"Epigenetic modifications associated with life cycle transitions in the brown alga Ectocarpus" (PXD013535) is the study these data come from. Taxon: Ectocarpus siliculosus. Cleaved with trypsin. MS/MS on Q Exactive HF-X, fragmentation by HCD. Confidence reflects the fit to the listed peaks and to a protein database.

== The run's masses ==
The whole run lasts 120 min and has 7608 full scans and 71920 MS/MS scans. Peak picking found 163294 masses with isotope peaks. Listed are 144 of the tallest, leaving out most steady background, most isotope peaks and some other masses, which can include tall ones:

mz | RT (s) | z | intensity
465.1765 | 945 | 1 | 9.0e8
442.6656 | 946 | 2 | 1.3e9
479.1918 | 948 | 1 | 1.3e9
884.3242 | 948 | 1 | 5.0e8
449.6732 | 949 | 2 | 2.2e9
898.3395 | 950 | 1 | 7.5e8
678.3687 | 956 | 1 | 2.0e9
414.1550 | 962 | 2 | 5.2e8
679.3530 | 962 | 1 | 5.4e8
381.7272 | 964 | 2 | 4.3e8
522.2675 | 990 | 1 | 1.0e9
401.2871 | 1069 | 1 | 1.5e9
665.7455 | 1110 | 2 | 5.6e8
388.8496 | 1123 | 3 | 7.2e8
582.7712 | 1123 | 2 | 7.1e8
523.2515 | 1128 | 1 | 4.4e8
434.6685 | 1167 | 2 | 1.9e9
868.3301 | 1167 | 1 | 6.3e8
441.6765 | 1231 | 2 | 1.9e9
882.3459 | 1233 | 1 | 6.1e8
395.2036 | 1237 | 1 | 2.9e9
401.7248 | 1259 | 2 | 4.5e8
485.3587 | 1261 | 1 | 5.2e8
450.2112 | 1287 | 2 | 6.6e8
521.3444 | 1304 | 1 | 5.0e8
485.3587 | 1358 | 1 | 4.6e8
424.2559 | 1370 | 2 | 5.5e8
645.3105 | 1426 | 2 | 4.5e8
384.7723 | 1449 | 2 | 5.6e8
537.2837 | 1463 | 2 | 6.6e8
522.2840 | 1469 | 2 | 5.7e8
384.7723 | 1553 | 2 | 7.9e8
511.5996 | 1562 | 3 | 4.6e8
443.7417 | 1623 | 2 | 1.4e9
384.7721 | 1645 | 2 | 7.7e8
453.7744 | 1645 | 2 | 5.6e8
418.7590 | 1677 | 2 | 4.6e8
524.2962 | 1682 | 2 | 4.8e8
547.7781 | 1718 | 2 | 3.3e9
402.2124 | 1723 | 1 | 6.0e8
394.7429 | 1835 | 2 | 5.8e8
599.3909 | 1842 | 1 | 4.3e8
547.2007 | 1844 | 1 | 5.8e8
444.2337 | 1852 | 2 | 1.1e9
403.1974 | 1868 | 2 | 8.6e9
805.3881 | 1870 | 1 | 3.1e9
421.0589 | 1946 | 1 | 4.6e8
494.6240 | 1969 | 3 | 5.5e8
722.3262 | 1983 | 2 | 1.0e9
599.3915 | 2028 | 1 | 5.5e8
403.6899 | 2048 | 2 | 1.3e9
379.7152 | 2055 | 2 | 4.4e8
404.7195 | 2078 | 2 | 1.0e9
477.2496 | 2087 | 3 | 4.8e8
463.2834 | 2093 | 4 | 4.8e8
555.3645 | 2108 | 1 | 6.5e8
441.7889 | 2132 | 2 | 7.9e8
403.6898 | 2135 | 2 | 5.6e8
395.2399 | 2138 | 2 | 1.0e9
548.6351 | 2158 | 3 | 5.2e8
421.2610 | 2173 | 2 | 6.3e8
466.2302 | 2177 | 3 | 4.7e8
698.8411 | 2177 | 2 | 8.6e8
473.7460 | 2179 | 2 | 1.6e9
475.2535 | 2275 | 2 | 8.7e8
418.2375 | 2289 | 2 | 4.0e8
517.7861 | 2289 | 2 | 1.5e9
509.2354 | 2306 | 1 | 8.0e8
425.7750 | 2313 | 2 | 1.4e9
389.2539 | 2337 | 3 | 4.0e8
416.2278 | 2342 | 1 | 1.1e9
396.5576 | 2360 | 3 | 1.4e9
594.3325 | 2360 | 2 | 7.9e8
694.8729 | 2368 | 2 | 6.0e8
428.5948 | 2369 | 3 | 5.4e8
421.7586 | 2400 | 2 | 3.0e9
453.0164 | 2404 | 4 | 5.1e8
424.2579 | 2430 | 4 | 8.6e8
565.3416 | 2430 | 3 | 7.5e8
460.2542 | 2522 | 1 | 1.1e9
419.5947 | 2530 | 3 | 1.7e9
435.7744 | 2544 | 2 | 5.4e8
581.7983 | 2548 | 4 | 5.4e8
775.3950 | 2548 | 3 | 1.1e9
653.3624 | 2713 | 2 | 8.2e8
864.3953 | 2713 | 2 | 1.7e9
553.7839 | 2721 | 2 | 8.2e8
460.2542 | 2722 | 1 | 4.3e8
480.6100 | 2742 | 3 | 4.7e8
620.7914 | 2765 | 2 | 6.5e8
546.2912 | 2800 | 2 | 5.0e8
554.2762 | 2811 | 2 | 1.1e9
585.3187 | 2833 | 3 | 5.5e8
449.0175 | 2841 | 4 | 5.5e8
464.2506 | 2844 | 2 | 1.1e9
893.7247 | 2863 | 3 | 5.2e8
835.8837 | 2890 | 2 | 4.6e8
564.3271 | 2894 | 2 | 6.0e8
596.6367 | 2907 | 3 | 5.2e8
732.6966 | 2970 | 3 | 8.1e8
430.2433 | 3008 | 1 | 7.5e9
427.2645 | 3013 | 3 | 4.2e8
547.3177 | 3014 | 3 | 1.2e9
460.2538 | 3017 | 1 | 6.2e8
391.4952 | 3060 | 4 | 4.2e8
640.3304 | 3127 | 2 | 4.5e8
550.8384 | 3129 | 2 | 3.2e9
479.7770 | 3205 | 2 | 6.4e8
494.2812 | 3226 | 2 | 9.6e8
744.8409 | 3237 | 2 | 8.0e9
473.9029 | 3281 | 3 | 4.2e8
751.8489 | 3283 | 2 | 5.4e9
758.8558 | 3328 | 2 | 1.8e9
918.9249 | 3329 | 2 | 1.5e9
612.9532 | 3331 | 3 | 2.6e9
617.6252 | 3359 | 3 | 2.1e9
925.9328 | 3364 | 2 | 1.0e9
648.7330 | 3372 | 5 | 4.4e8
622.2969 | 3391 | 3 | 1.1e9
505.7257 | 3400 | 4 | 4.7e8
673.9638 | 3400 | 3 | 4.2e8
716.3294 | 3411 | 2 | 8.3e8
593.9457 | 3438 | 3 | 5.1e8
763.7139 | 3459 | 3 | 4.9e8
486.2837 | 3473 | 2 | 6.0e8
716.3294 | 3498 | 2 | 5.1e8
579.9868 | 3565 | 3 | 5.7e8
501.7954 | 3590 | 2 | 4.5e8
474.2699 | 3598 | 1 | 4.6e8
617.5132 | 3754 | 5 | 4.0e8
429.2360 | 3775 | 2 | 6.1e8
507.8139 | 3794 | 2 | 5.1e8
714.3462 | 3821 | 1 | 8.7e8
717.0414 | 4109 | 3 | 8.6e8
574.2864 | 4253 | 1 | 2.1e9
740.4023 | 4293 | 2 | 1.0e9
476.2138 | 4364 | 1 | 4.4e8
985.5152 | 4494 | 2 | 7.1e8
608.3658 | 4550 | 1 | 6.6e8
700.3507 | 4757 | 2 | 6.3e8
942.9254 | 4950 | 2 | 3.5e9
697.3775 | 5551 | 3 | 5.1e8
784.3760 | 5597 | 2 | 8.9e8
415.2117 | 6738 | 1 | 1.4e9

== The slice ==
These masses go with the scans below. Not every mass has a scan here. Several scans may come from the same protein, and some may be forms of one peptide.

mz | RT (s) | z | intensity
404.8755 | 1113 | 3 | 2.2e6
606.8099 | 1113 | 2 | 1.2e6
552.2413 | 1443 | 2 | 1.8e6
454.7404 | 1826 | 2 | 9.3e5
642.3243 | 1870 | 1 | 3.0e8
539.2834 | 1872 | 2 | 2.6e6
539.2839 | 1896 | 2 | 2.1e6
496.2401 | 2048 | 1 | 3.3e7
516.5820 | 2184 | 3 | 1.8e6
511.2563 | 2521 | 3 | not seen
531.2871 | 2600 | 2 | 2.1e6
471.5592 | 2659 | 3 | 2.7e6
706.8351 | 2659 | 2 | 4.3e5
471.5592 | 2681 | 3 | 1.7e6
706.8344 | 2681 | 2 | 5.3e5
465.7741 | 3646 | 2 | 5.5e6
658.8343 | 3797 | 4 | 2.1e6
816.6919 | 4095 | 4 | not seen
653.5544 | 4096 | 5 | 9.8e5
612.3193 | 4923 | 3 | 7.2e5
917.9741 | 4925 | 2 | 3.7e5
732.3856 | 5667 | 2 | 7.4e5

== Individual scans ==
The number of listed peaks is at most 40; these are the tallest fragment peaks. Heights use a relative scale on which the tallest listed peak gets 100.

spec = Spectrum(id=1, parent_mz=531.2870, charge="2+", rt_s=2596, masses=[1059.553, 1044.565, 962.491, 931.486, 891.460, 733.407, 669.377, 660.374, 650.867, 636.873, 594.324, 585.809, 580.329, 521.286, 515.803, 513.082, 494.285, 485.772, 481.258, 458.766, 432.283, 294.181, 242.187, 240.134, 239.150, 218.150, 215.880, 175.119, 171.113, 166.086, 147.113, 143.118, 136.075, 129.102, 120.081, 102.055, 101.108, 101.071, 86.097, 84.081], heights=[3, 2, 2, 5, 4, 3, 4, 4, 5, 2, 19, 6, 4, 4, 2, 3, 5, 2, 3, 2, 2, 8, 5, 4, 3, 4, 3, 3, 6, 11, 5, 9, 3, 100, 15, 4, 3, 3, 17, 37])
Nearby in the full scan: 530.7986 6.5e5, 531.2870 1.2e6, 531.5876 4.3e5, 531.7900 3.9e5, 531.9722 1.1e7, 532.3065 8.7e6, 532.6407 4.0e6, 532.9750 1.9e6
Proposed peptide: VADNMVTLAK (90%)
Assigned peaks:
* 84.081 = immonium K-NH3
* 86.097 = immonium L/I
* 101.108 = immonium K
* 129.102 = y(1)-H2O
* 143.118 = a(2)
* 147.113 = y(1)
* 171.113 = b(2)
* 218.150 = y(2)
* 432.283 = y(4)
* 891.460 = y(8)
* 962.491 = y(9)

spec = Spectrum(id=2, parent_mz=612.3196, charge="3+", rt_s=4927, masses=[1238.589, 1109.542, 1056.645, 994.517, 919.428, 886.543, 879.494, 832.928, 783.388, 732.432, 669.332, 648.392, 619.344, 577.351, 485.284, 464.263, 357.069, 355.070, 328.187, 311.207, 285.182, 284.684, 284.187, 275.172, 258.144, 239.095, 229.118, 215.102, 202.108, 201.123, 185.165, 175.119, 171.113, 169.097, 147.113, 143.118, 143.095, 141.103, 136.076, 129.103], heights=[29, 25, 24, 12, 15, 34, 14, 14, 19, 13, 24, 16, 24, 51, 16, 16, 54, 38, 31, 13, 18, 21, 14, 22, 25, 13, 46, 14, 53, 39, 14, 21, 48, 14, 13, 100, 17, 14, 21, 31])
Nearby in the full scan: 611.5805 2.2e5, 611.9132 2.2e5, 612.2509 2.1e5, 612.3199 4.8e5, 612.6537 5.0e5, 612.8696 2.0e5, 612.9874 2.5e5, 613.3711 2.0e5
Proposed peptide: GLVDLVEDDFLTKDQK (99%)
Assigned peaks:
* 129.103 = y(1)-H2O
* 143.118 = a(2)
* 147.113 = y(1)
* 171.113 = b(2)
* 258.144 = y(2)-NH3
* 275.172 = y(2)
* 328.187 = internal LVD
* 619.344 = y(5)
* 669.332 = y(11)++
* 732.432 = y(6)
* 783.388 = y(13)++
* 832.928 = y(14)++
* 879.494 = y(7)
* 994.517 = y(8)
* 1109.542 = y(9)
* 1238.589 = y(10)

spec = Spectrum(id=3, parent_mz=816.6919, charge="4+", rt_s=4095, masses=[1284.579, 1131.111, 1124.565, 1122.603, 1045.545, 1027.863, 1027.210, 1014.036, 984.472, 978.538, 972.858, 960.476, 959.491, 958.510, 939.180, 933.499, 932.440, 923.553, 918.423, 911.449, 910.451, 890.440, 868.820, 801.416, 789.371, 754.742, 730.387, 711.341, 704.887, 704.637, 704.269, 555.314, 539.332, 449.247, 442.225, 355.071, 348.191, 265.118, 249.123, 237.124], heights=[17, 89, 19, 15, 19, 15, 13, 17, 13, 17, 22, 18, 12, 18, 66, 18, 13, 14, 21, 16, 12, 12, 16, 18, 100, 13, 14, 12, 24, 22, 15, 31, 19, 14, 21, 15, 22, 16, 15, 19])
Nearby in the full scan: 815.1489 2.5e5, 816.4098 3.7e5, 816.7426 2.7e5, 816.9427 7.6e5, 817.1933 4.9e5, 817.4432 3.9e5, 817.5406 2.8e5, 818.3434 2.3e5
Proposed peptide: LAYTPDTKIPHAGTFEIIKEDHTLGNLLR (90%)
Assigned peaks:
* 348.191 = b(3)
* 449.247 = b(4)
* 555.314 = y(5)-NH3
* 704.887 = y(12)++
* 923.553 = y(8)
* 939.180 = y(25)+++
* 972.858 = y(26)+++
* 978.538 = y(17)++
* 1014.036 = y(18)++
* 1027.210 = y(27)+++
* 1122.603 = y(20)-NH3++
* 1131.111 = y(20)++

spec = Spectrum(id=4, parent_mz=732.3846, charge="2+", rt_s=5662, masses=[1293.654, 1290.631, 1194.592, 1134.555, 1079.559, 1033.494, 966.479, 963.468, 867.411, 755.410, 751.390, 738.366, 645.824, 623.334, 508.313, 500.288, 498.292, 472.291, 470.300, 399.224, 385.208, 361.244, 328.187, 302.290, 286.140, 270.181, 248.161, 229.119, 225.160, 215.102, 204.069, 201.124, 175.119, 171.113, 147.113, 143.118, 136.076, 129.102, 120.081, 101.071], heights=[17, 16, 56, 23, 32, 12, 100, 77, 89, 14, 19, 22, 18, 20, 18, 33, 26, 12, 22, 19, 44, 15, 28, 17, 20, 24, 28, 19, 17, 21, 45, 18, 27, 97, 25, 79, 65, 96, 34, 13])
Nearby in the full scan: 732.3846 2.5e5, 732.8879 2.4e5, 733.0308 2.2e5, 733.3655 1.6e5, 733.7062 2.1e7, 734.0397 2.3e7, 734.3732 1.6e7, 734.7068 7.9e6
Against scan 2, the neutral mass is about 371.18 Da lighter. Recurring here: scan 2's b(2) and y(1). Moved by the same mass: that scan's y(5) to 248.161 (y(2) here), y(6) to 361.244 (y(3) here), y(7) to 508.313 (y(4) here), y(8) to 623.334 (y(5) here), y(9) to 738.366 (y(6) here).
Proposed peptide: GLVDLVEDDFLTK (99%)
Assigned peaks:
* 120.081 = immonium F
* 129.102 = y(1)-H2O
* 143.118 = a(2)
* 147.113 = y(1)
* 171.113 = b(2)
* 201.124 = internal DL-CO
* 215.102 = internal VD
* 229.119 = internal DL
* 248.161 = y(2)
* 270.181 = b(3)
* 328.187 = internal LVD
* 361.244 = y(3)
* 385.208 = b(4)
* 470.300 = a(5)
* 498.292 = b(5)
* 508.313 = y(4)
* 623.334 = y(5)
* 738.366 = y(6)
* 867.411 = y(7)
* 966.479 = y(8)
* 1079.559 = y(9)
* 1194.592 = y(10)
* 1293.654 = y(11)

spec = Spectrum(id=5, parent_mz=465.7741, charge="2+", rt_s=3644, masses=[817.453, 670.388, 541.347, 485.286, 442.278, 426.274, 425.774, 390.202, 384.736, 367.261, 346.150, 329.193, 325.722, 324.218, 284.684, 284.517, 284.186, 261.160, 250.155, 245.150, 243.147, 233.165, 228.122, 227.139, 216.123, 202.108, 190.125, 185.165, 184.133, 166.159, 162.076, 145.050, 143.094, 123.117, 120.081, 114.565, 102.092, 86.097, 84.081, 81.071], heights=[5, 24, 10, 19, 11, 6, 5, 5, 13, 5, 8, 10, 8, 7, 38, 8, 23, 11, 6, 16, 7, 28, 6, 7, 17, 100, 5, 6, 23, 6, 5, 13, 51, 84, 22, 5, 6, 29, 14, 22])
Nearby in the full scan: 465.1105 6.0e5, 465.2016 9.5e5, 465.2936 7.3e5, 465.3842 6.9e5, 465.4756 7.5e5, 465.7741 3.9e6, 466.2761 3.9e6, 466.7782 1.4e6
Proposed peptide: LFEVLGPR (99%)
Assigned peaks:
* 86.097 = immonium L/I
* 120.081 = immonium F
* 233.165 = a(2)
* 243.147 = b(2)-H2O
* 261.160 = b(2)
* 329.193 = y(3)
* 390.202 = b(3)
* 442.278 = y(4)
* 541.347 = y(5)
* 670.388 = y(6)
* 817.453 = y(7)

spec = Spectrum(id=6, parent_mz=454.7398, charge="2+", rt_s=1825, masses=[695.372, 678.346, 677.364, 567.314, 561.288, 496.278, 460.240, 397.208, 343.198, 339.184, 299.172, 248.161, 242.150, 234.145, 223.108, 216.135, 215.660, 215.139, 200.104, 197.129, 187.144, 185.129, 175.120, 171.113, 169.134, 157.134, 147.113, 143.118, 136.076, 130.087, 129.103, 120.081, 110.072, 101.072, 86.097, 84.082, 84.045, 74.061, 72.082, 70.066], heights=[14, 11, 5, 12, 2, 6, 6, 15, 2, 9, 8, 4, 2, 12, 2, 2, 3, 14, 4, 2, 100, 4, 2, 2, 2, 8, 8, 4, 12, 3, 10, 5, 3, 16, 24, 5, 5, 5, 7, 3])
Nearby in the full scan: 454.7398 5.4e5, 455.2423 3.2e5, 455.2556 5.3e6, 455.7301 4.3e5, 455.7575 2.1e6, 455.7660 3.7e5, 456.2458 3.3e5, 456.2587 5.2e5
Proposed peptide: LAYTPDTK (99%)
Assigned peaks:
* 70.066 = immonium P
* 74.061 = immonium T
* 84.082 = immonium K-NH3
* 86.097 = immonium L/I
* 129.103 = y(1)-H2O
* 130.087 = y(1)-NH3
* 136.076 = immonium Y
* 147.113 = y(1)
* 157.134 = a(2)
* 185.129 = b(2)
* 248.161 = y(2)
* 460.240 = y(4)
* 561.288 = y(5)
Probably mixed in: TLQAVYSK (2+), giving b(2) 215.139, y(2) 234.145, b(3) 343.198, y(3) 397.208, y(4) 496.278, y(5) 567.314, y(6) 695.372

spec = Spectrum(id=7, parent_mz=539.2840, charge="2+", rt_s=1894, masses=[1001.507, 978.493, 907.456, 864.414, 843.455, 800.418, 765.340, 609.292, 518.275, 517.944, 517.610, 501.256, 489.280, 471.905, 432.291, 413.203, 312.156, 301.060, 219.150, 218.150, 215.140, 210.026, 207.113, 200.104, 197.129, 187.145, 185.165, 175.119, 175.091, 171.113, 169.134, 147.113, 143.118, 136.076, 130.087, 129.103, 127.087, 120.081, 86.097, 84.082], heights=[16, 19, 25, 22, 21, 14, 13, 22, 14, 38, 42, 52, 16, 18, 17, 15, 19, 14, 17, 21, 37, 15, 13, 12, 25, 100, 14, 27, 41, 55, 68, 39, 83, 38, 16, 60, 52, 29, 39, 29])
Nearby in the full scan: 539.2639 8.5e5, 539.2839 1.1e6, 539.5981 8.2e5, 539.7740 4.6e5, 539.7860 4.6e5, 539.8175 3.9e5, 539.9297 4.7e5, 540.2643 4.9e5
Relative to scan 1, the neutral mass is about 15.99 Da heavier. Recurring here: scan 1's b(2), y(1) and y(2). Moved by the same mass: scan 1's y(8) to 907.456, y(9) to 978.493.
Proposed peptide: VADNM(ox)VTLAK (90%)
Assigned peaks:
* 84.082 = immonium K-NH3
* 86.097 = immonium L/I
* 129.103 = y(1)-H2O
* 130.087 = y(1)-NH3
* 143.118 = a(2)
* 147.113 = y(1)
* 171.113 = b(2)
* 218.150 = y(2)
* 843.455 = y(8)-CH4SO
* 907.456 = y(8)
* 978.493 = y(9)

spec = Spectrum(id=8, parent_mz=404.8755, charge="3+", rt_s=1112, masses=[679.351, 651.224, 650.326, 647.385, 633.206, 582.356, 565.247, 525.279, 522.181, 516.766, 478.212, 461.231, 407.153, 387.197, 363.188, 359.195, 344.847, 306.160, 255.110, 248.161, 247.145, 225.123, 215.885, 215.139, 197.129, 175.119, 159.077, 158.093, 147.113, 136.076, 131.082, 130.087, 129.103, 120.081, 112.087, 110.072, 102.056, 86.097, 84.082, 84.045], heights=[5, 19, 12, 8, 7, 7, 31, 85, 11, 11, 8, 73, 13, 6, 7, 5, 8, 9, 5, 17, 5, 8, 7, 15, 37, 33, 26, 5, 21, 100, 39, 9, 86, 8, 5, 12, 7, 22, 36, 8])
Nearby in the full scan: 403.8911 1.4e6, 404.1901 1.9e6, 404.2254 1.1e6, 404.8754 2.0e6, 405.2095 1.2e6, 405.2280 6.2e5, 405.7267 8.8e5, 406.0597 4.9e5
Proposed peptide: YKDRPGGYTR (90%)
Assigned peaks:
* 84.082 = immonium K-NH3
* 112.087 = immonium R-NH3
* 136.076 = immonium Y
* 158.093 = y(1)-NH3
* 175.119 = y(1)
* 461.231 = y(8)++
* 516.766 = y(9)-NH3++
* 525.279 = y(9)++
* 650.326 = y(6)

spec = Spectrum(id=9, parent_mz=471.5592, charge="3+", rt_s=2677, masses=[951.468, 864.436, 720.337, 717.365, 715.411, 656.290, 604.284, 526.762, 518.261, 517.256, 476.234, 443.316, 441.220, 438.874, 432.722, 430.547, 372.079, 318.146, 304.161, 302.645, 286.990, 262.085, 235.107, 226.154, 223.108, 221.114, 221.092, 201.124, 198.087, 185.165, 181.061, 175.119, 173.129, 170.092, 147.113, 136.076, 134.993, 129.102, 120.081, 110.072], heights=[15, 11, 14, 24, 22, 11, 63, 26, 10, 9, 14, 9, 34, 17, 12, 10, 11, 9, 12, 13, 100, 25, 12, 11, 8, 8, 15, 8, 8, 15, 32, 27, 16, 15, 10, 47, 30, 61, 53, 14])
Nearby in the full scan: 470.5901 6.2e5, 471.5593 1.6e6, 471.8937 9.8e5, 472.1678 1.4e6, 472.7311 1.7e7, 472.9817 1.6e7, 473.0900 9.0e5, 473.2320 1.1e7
Proposed peptide: NM(ox)VTSFIYHER (99%)
Assigned peaks:
* 110.072 = immonium H
* 120.081 = immonium F
* 136.076 = immonium Y
* 173.129 = internal VT-CO
* 175.119 = y(1)
* 198.087 = b(2)-CH4SO
* 201.124 = internal VT
* 221.114 = y(3)++
* 235.107 = internal SF
* 262.085 = b(2)
* 302.645 = y(4)++
* 304.161 = y(2)
* 432.722 = y(6)++
* 441.220 = y(3)
* 476.234 = y(7)++
* 526.762 = y(8)++
* 604.284 = y(4)
* 717.365 = y(5)
* 864.436 = y(6)
* 951.468 = y(7)

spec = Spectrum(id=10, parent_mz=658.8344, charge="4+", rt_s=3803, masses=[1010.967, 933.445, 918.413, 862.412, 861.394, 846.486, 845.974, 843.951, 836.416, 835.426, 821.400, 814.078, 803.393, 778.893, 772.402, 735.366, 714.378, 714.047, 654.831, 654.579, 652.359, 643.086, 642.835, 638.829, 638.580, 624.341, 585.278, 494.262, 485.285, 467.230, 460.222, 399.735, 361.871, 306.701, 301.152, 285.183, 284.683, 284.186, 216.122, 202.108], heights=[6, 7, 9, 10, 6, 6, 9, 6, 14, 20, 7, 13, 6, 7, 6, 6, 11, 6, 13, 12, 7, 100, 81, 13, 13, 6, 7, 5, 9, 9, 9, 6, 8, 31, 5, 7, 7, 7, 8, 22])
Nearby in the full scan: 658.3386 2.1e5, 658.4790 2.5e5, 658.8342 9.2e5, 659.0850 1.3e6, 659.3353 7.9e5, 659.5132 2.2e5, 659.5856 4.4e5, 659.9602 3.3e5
Proposed peptide: KGDQADM(ox)AIIEFVDREGELRPAR (90%)
Assigned peaks:
* 301.152 = b(3)
* 306.701 = y(5)++
* 361.871 = y(9)+++
* 399.735 = y(7)++
* 624.341 = y(16)+++
* 642.835 = p-CH4SO++++
* 643.086 = p-CH4SO++++ iso1
* 654.579 = p-NH3++++
* 654.831 = p-NH3++++ iso1
* 714.378 = y(12)-NH3++
* 735.366 = y(19)+++
* 778.893 = y(13)-NH3++
* 835.426 = y(22)+++
* 843.951 = y(14)++
* 1010.967 = b(18)++

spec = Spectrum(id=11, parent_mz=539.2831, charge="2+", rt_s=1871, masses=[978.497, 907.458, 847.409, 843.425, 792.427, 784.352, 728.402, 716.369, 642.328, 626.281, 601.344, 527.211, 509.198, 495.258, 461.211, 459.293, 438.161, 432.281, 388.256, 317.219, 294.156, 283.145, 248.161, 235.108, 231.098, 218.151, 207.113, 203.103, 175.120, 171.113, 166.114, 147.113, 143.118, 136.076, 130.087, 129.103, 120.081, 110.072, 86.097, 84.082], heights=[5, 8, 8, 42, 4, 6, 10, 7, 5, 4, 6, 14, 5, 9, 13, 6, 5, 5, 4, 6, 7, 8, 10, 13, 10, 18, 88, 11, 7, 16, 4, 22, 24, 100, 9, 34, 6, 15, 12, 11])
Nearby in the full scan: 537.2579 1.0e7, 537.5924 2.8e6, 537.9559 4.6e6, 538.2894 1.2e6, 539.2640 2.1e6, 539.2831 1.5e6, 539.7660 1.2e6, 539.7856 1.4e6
Same precursor as scan 7 and at about the same time. Recurring here: that scan's b(2), y(1), y(2), y(8) and y(9).
Proposed peptide: VADNM(ox)VTLAK (99%)
Assigned peaks:
* 84.082 = immonium K-NH3
* 86.097 = immonium L/I
* 129.103 = y(1)-H2O
* 130.087 = y(1)-NH3
* 143.118 = a(2)
* 147.113 = y(1)
* 171.113 = b(2)
* 218.151 = y(2)
* 432.281 = y(4)
* 792.427 = y(7)
* 907.458 = y(8)
* 978.497 = y(9)

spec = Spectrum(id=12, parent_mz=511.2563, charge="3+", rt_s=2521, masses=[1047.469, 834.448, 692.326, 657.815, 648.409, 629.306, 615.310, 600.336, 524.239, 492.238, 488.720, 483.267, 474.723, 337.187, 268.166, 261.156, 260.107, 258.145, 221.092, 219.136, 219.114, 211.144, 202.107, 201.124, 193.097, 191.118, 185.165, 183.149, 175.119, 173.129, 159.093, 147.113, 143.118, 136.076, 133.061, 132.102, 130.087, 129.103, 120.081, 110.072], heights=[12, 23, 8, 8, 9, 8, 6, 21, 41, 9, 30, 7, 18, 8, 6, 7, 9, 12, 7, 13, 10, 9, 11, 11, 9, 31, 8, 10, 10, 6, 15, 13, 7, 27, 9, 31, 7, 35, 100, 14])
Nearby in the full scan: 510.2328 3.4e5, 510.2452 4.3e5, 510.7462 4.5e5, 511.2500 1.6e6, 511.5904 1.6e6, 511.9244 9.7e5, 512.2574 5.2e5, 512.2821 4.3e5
Proposed peptide: FAGYMQPHPLENK (70%)
Assigned peaks:
* 110.072 = immonium H
* 120.081 = immonium F
* 129.103 = y(1)-H2O
* 130.087 = y(1)-NH3
* 136.076 = immonium Y
* 147.113 = y(1)
* 191.118 = a(2)
* 219.114 = b(2)
* 261.156 = y(2)
* 600.336 = y(5)
* 834.448 = y(7)

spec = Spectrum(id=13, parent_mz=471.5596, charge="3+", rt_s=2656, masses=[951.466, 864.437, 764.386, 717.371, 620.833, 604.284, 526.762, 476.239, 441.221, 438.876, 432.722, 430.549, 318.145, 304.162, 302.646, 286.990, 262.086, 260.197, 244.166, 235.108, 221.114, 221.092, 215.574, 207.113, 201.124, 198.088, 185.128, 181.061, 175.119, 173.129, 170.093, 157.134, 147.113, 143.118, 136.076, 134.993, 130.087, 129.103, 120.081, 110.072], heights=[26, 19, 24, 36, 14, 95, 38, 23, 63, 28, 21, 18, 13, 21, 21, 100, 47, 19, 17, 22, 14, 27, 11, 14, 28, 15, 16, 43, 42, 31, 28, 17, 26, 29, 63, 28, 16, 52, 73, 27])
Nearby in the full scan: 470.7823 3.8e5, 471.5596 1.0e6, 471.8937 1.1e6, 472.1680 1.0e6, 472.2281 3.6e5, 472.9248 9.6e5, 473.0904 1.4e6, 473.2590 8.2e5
Same precursor as scan 9 and at about the same time. Shared peaks include scan 9's y(4), y(4)++, y(5), y(6), y(6)++, y(7), y(7)++ and y(8)++.
Proposed peptide: NM(ox)VTSFIYHER (99%)
Assigned peaks:
* 110.072 = immonium H
* 120.081 = immonium F
* 136.076 = immonium Y
* 173.129 = internal VT-CO
* 175.119 = y(1)
* 198.088 = b(2)-CH4SO
* 201.124 = internal VT
* 207.113 = internal SF-CO
* 221.114 = y(3)++
* 235.108 = internal SF
* 262.086 = b(2)
* 302.646 = y(4)++
* 304.162 = y(2)
* 432.722 = y(6)++
* 441.221 = y(3)
* 476.239 = y(7)++
* 526.762 = y(8)++
* 604.284 = y(4)
* 717.371 = y(5)
* 864.437 = y(6)
* 951.466 = y(7)

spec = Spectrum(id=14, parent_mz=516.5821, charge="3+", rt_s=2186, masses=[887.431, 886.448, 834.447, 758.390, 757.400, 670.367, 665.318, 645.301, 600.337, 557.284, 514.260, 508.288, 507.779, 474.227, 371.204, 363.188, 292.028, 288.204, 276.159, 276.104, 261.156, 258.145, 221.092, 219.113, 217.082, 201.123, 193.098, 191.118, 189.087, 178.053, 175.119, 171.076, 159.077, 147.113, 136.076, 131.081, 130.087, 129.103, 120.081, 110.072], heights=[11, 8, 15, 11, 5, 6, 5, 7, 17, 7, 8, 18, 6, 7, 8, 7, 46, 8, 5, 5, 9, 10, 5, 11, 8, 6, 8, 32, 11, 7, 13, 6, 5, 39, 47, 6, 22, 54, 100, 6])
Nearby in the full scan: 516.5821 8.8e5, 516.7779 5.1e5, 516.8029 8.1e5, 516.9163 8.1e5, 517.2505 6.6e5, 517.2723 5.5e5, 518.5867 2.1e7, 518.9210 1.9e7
Proposed peptide: FAGYM(ox)QPHPLENK (90%)
Assigned peaks:
* 110.072 = immonium H
* 120.081 = immonium F
* 129.103 = y(1)-H2O
* 130.087 = y(1)-NH3
* 131.081 = y(2)++
* 136.076 = immonium Y
* 147.113 = y(1)
* 191.118 = a(2)
* 193.098 = internal GY-CO
* 219.113 = b(2)
* 221.092 = internal GY
* 261.156 = y(2)
* 276.104 = internal M(ox)Q
* 600.337 = y(5)
* 665.318 = y(11)++
* 834.447 = y(7)

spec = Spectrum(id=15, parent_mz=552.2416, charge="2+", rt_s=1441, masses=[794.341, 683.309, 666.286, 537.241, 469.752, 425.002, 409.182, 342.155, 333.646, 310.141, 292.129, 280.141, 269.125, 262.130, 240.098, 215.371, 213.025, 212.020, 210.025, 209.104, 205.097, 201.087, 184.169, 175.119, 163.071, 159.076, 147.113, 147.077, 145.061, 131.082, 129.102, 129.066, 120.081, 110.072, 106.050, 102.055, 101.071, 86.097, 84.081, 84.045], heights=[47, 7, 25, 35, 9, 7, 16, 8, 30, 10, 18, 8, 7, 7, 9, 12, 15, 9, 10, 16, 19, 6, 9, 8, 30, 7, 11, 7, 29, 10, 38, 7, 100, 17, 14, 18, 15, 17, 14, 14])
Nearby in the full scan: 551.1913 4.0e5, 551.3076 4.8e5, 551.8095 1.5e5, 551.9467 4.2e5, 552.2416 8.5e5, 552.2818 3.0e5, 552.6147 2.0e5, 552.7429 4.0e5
Proposed peptide: HAAEQEQFGS (99%)
Assigned peaks:
* 84.045 = immonium E-H2O
* 101.071 = immonium Q
* 102.055 = immonium E
* 106.050 = y(1)
* 110.072 = immonium H
* 120.081 = immonium F
* 145.061 = y(2)-H2O
* 163.071 = y(2)
* 201.087 = internal AE
* 205.097 = internal FG
* 209.104 = b(2)
* 262.130 = b(3)-H2O
* 269.125 = b(5)++
* 280.141 = b(3)
* 292.129 = y(3)-H2O
* 310.141 = y(3)
* 333.646 = b(6)++
* 409.182 = b(4)
* 537.241 = b(5)
* 666.286 = b(6)
* 794.341 = b(7)

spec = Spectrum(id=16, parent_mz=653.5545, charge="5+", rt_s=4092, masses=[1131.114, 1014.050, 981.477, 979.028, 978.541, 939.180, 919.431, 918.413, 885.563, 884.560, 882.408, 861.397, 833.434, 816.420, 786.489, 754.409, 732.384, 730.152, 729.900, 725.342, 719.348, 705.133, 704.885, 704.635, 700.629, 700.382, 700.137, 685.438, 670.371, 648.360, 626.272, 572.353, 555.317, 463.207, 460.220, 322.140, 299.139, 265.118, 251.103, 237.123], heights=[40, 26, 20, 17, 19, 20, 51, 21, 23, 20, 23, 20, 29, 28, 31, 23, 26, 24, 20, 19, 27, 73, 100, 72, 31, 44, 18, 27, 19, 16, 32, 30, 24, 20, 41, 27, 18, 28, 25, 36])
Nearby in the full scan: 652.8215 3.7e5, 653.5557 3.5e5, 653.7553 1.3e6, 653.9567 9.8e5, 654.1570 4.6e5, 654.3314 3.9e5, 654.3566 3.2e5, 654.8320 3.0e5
The same neutral mass as scan 3, in a different charge state and at about the same time. Shared peaks include that scan's y(17)++, y(18)++, y(20)++ and y(25)+++.
Proposed peptide: LAYTPDTKIPHAGTFEIIKEDHTLGNLLR (90%)
Assigned peaks:
* 555.317 = internal PDTKI
* 572.353 = y(5)
* 648.360 = y(11)++
* 685.438 = y(6)
* 754.409 = y(20)+++
* 786.489 = y(7)
* 939.180 = y(25)+++
* 978.541 = y(17)++
* 1014.050 = y(18)++
* 1131.114 = y(20)++

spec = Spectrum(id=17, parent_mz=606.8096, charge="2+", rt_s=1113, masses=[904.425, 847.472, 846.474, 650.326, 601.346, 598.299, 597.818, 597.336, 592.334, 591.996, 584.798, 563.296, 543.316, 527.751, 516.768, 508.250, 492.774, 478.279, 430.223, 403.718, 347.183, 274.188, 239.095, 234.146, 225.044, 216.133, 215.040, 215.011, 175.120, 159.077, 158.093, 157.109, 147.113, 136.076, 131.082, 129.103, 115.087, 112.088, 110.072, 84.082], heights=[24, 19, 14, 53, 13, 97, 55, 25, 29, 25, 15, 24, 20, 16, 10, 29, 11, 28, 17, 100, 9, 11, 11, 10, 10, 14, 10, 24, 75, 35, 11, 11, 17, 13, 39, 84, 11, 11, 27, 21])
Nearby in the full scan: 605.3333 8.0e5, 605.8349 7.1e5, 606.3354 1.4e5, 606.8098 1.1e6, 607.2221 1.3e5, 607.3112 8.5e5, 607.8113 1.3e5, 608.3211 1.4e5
Proposed peptide: YKDRPGGYTR (90%)
Assigned peaks:
* 84.082 = immonium K-NH3
* 112.088 = immonium R-NH3
* 136.076 = immonium Y
* 157.109 = y(1)-H2O
* 158.093 = y(1)-NH3
* 175.120 = y(1)
* 403.718 = y(7)++
* 516.768 = y(9)-NH3++
* 563.296 = b(4)
* 598.299 = p-NH3++
* 650.326 = y(6)
* 904.425 = y(8)-NH3

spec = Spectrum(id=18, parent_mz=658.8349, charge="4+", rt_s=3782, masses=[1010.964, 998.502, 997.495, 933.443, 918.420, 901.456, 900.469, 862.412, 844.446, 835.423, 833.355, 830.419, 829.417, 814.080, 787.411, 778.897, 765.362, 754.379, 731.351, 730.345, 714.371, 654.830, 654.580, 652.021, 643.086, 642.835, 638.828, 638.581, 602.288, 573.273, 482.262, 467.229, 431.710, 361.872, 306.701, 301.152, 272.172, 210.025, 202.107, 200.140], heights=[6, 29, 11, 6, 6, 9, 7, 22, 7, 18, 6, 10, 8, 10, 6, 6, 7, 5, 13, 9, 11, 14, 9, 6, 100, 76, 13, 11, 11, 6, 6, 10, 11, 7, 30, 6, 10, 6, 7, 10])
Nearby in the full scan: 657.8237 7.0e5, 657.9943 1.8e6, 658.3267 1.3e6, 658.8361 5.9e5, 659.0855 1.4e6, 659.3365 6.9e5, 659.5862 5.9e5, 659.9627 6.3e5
Same precursor as scan 10 and at about the same time. Recurring here: that scan's b(3), b(18)++, y(5)++, y(9)+++ and y(22)+++.
Proposed peptide: KGDQADM(ox)AIIEFVDREGELRPAR (90%)
Assigned peaks:
* 301.152 = b(3)
* 306.701 = y(5)++
* 361.872 = y(9)+++
* 482.262 = y(12)+++
* 642.835 = p-CH4SO++++
* 643.086 = p-CH4SO++++ iso1
* 654.580 = p-NH3++++
* 654.830 = p-NH3++++ iso1
* 714.371 = y(12)-NH3++
* 778.897 = y(13)-NH3++
* 787.411 = y(13)++
* 833.355 = b(8)
* 835.423 = y(22)+++
* 1010.964 = b(18)++

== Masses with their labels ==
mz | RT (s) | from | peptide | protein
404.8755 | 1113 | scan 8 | YKDRPGGYTR | Large ribosomal subunit protein bL17c (D7G6X7)
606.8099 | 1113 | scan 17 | YKDRPGGYTR | Large ribosomal subunit protein bL17c (D7G6X7)
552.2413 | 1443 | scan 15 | HAAEQEQFGS | RNA polymerase II core subunit (D7G4D0)
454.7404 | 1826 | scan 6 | LAYTPDTK | RNA polymerase II core subunit (D7G4D0)
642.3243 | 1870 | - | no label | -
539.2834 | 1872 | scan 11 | VADNM(ox)VTLAK | Large ribosomal subunit protein bL17c (D7G6X7)
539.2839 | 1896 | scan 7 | VADNM(ox)VTLAK | Large ribosomal subunit protein bL17c (D7G6X7)
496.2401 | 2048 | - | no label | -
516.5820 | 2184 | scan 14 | FAGYM(ox)QPHPLENK | RNA polymerase II core subunit (D7G4D0)
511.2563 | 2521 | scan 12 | FAGYMQPHPLENK (uncertain) | RNA polymerase II core subunit (D7G4D0), if the peptide is right
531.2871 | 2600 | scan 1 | VADNMVTLAK | Large ribosomal subunit protein bL17c (D7G6X7)
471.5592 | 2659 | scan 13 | NM(ox)VTSFIYHER | Large ribosomal subunit protein bL17c (D7G6X7)
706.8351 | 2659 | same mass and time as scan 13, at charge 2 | NM(ox)VTSFIYHER | Large ribosomal subunit protein bL17c (D7G6X7)
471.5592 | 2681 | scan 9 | NM(ox)VTSFIYHER | Large ribosomal subunit protein bL17c (D7G6X7)
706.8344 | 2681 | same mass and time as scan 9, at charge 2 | NM(ox)VTSFIYHER | Large ribosomal subunit protein bL17c (D7G6X7)
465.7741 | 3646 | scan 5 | LFEVLGPR | Large ribosomal subunit protein bL17c (D7G6X7)
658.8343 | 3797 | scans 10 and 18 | KGDQADM(ox)AIIEFVDREGELRPAR | Large ribosomal subunit protein bL17c (D7G6X7)
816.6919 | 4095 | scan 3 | LAYTPDTKIPHAGTFEIIKEDHTLGNLLR | RNA polymerase II core subunit (D7G4D0)
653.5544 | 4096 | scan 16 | LAYTPDTKIPHAGTFEIIKEDHTLGNLLR | RNA polymerase II core subunit (D7G4D0)
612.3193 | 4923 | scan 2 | GLVDLVEDDFLTKDQK | Large ribosomal subunit protein bL17c (D7G6X7)
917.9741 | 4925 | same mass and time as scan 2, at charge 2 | GLVDLVEDDFLTKDQK | Large ribosomal subunit protein bL17c (D7G6X7)
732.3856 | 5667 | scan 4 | GLVDLVEDDFLTK | Large ribosomal subunit protein bL17c (D7G6X7)

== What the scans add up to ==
- Scans 1, 2, 4, 5, 7, 8, 9, 10, 11, 13, 17 and 18: 7 peptides of Large ribosomal subunit protein bL17c (Esi_0008_0078, D7G6X7). These scans cover residues 23-33, 47-56, 79-96, 105-127 and 134-149 of its 154 residues.
- Scans 3, 6, 14, 15 and 16: 4 peptides of RNA polymerase II core subunit (Esi_0552_0011, D7G4D0). These scans cover residues 66-94, 105-117 and 161-170 of its 170 residues. Scan 12 may belong here too.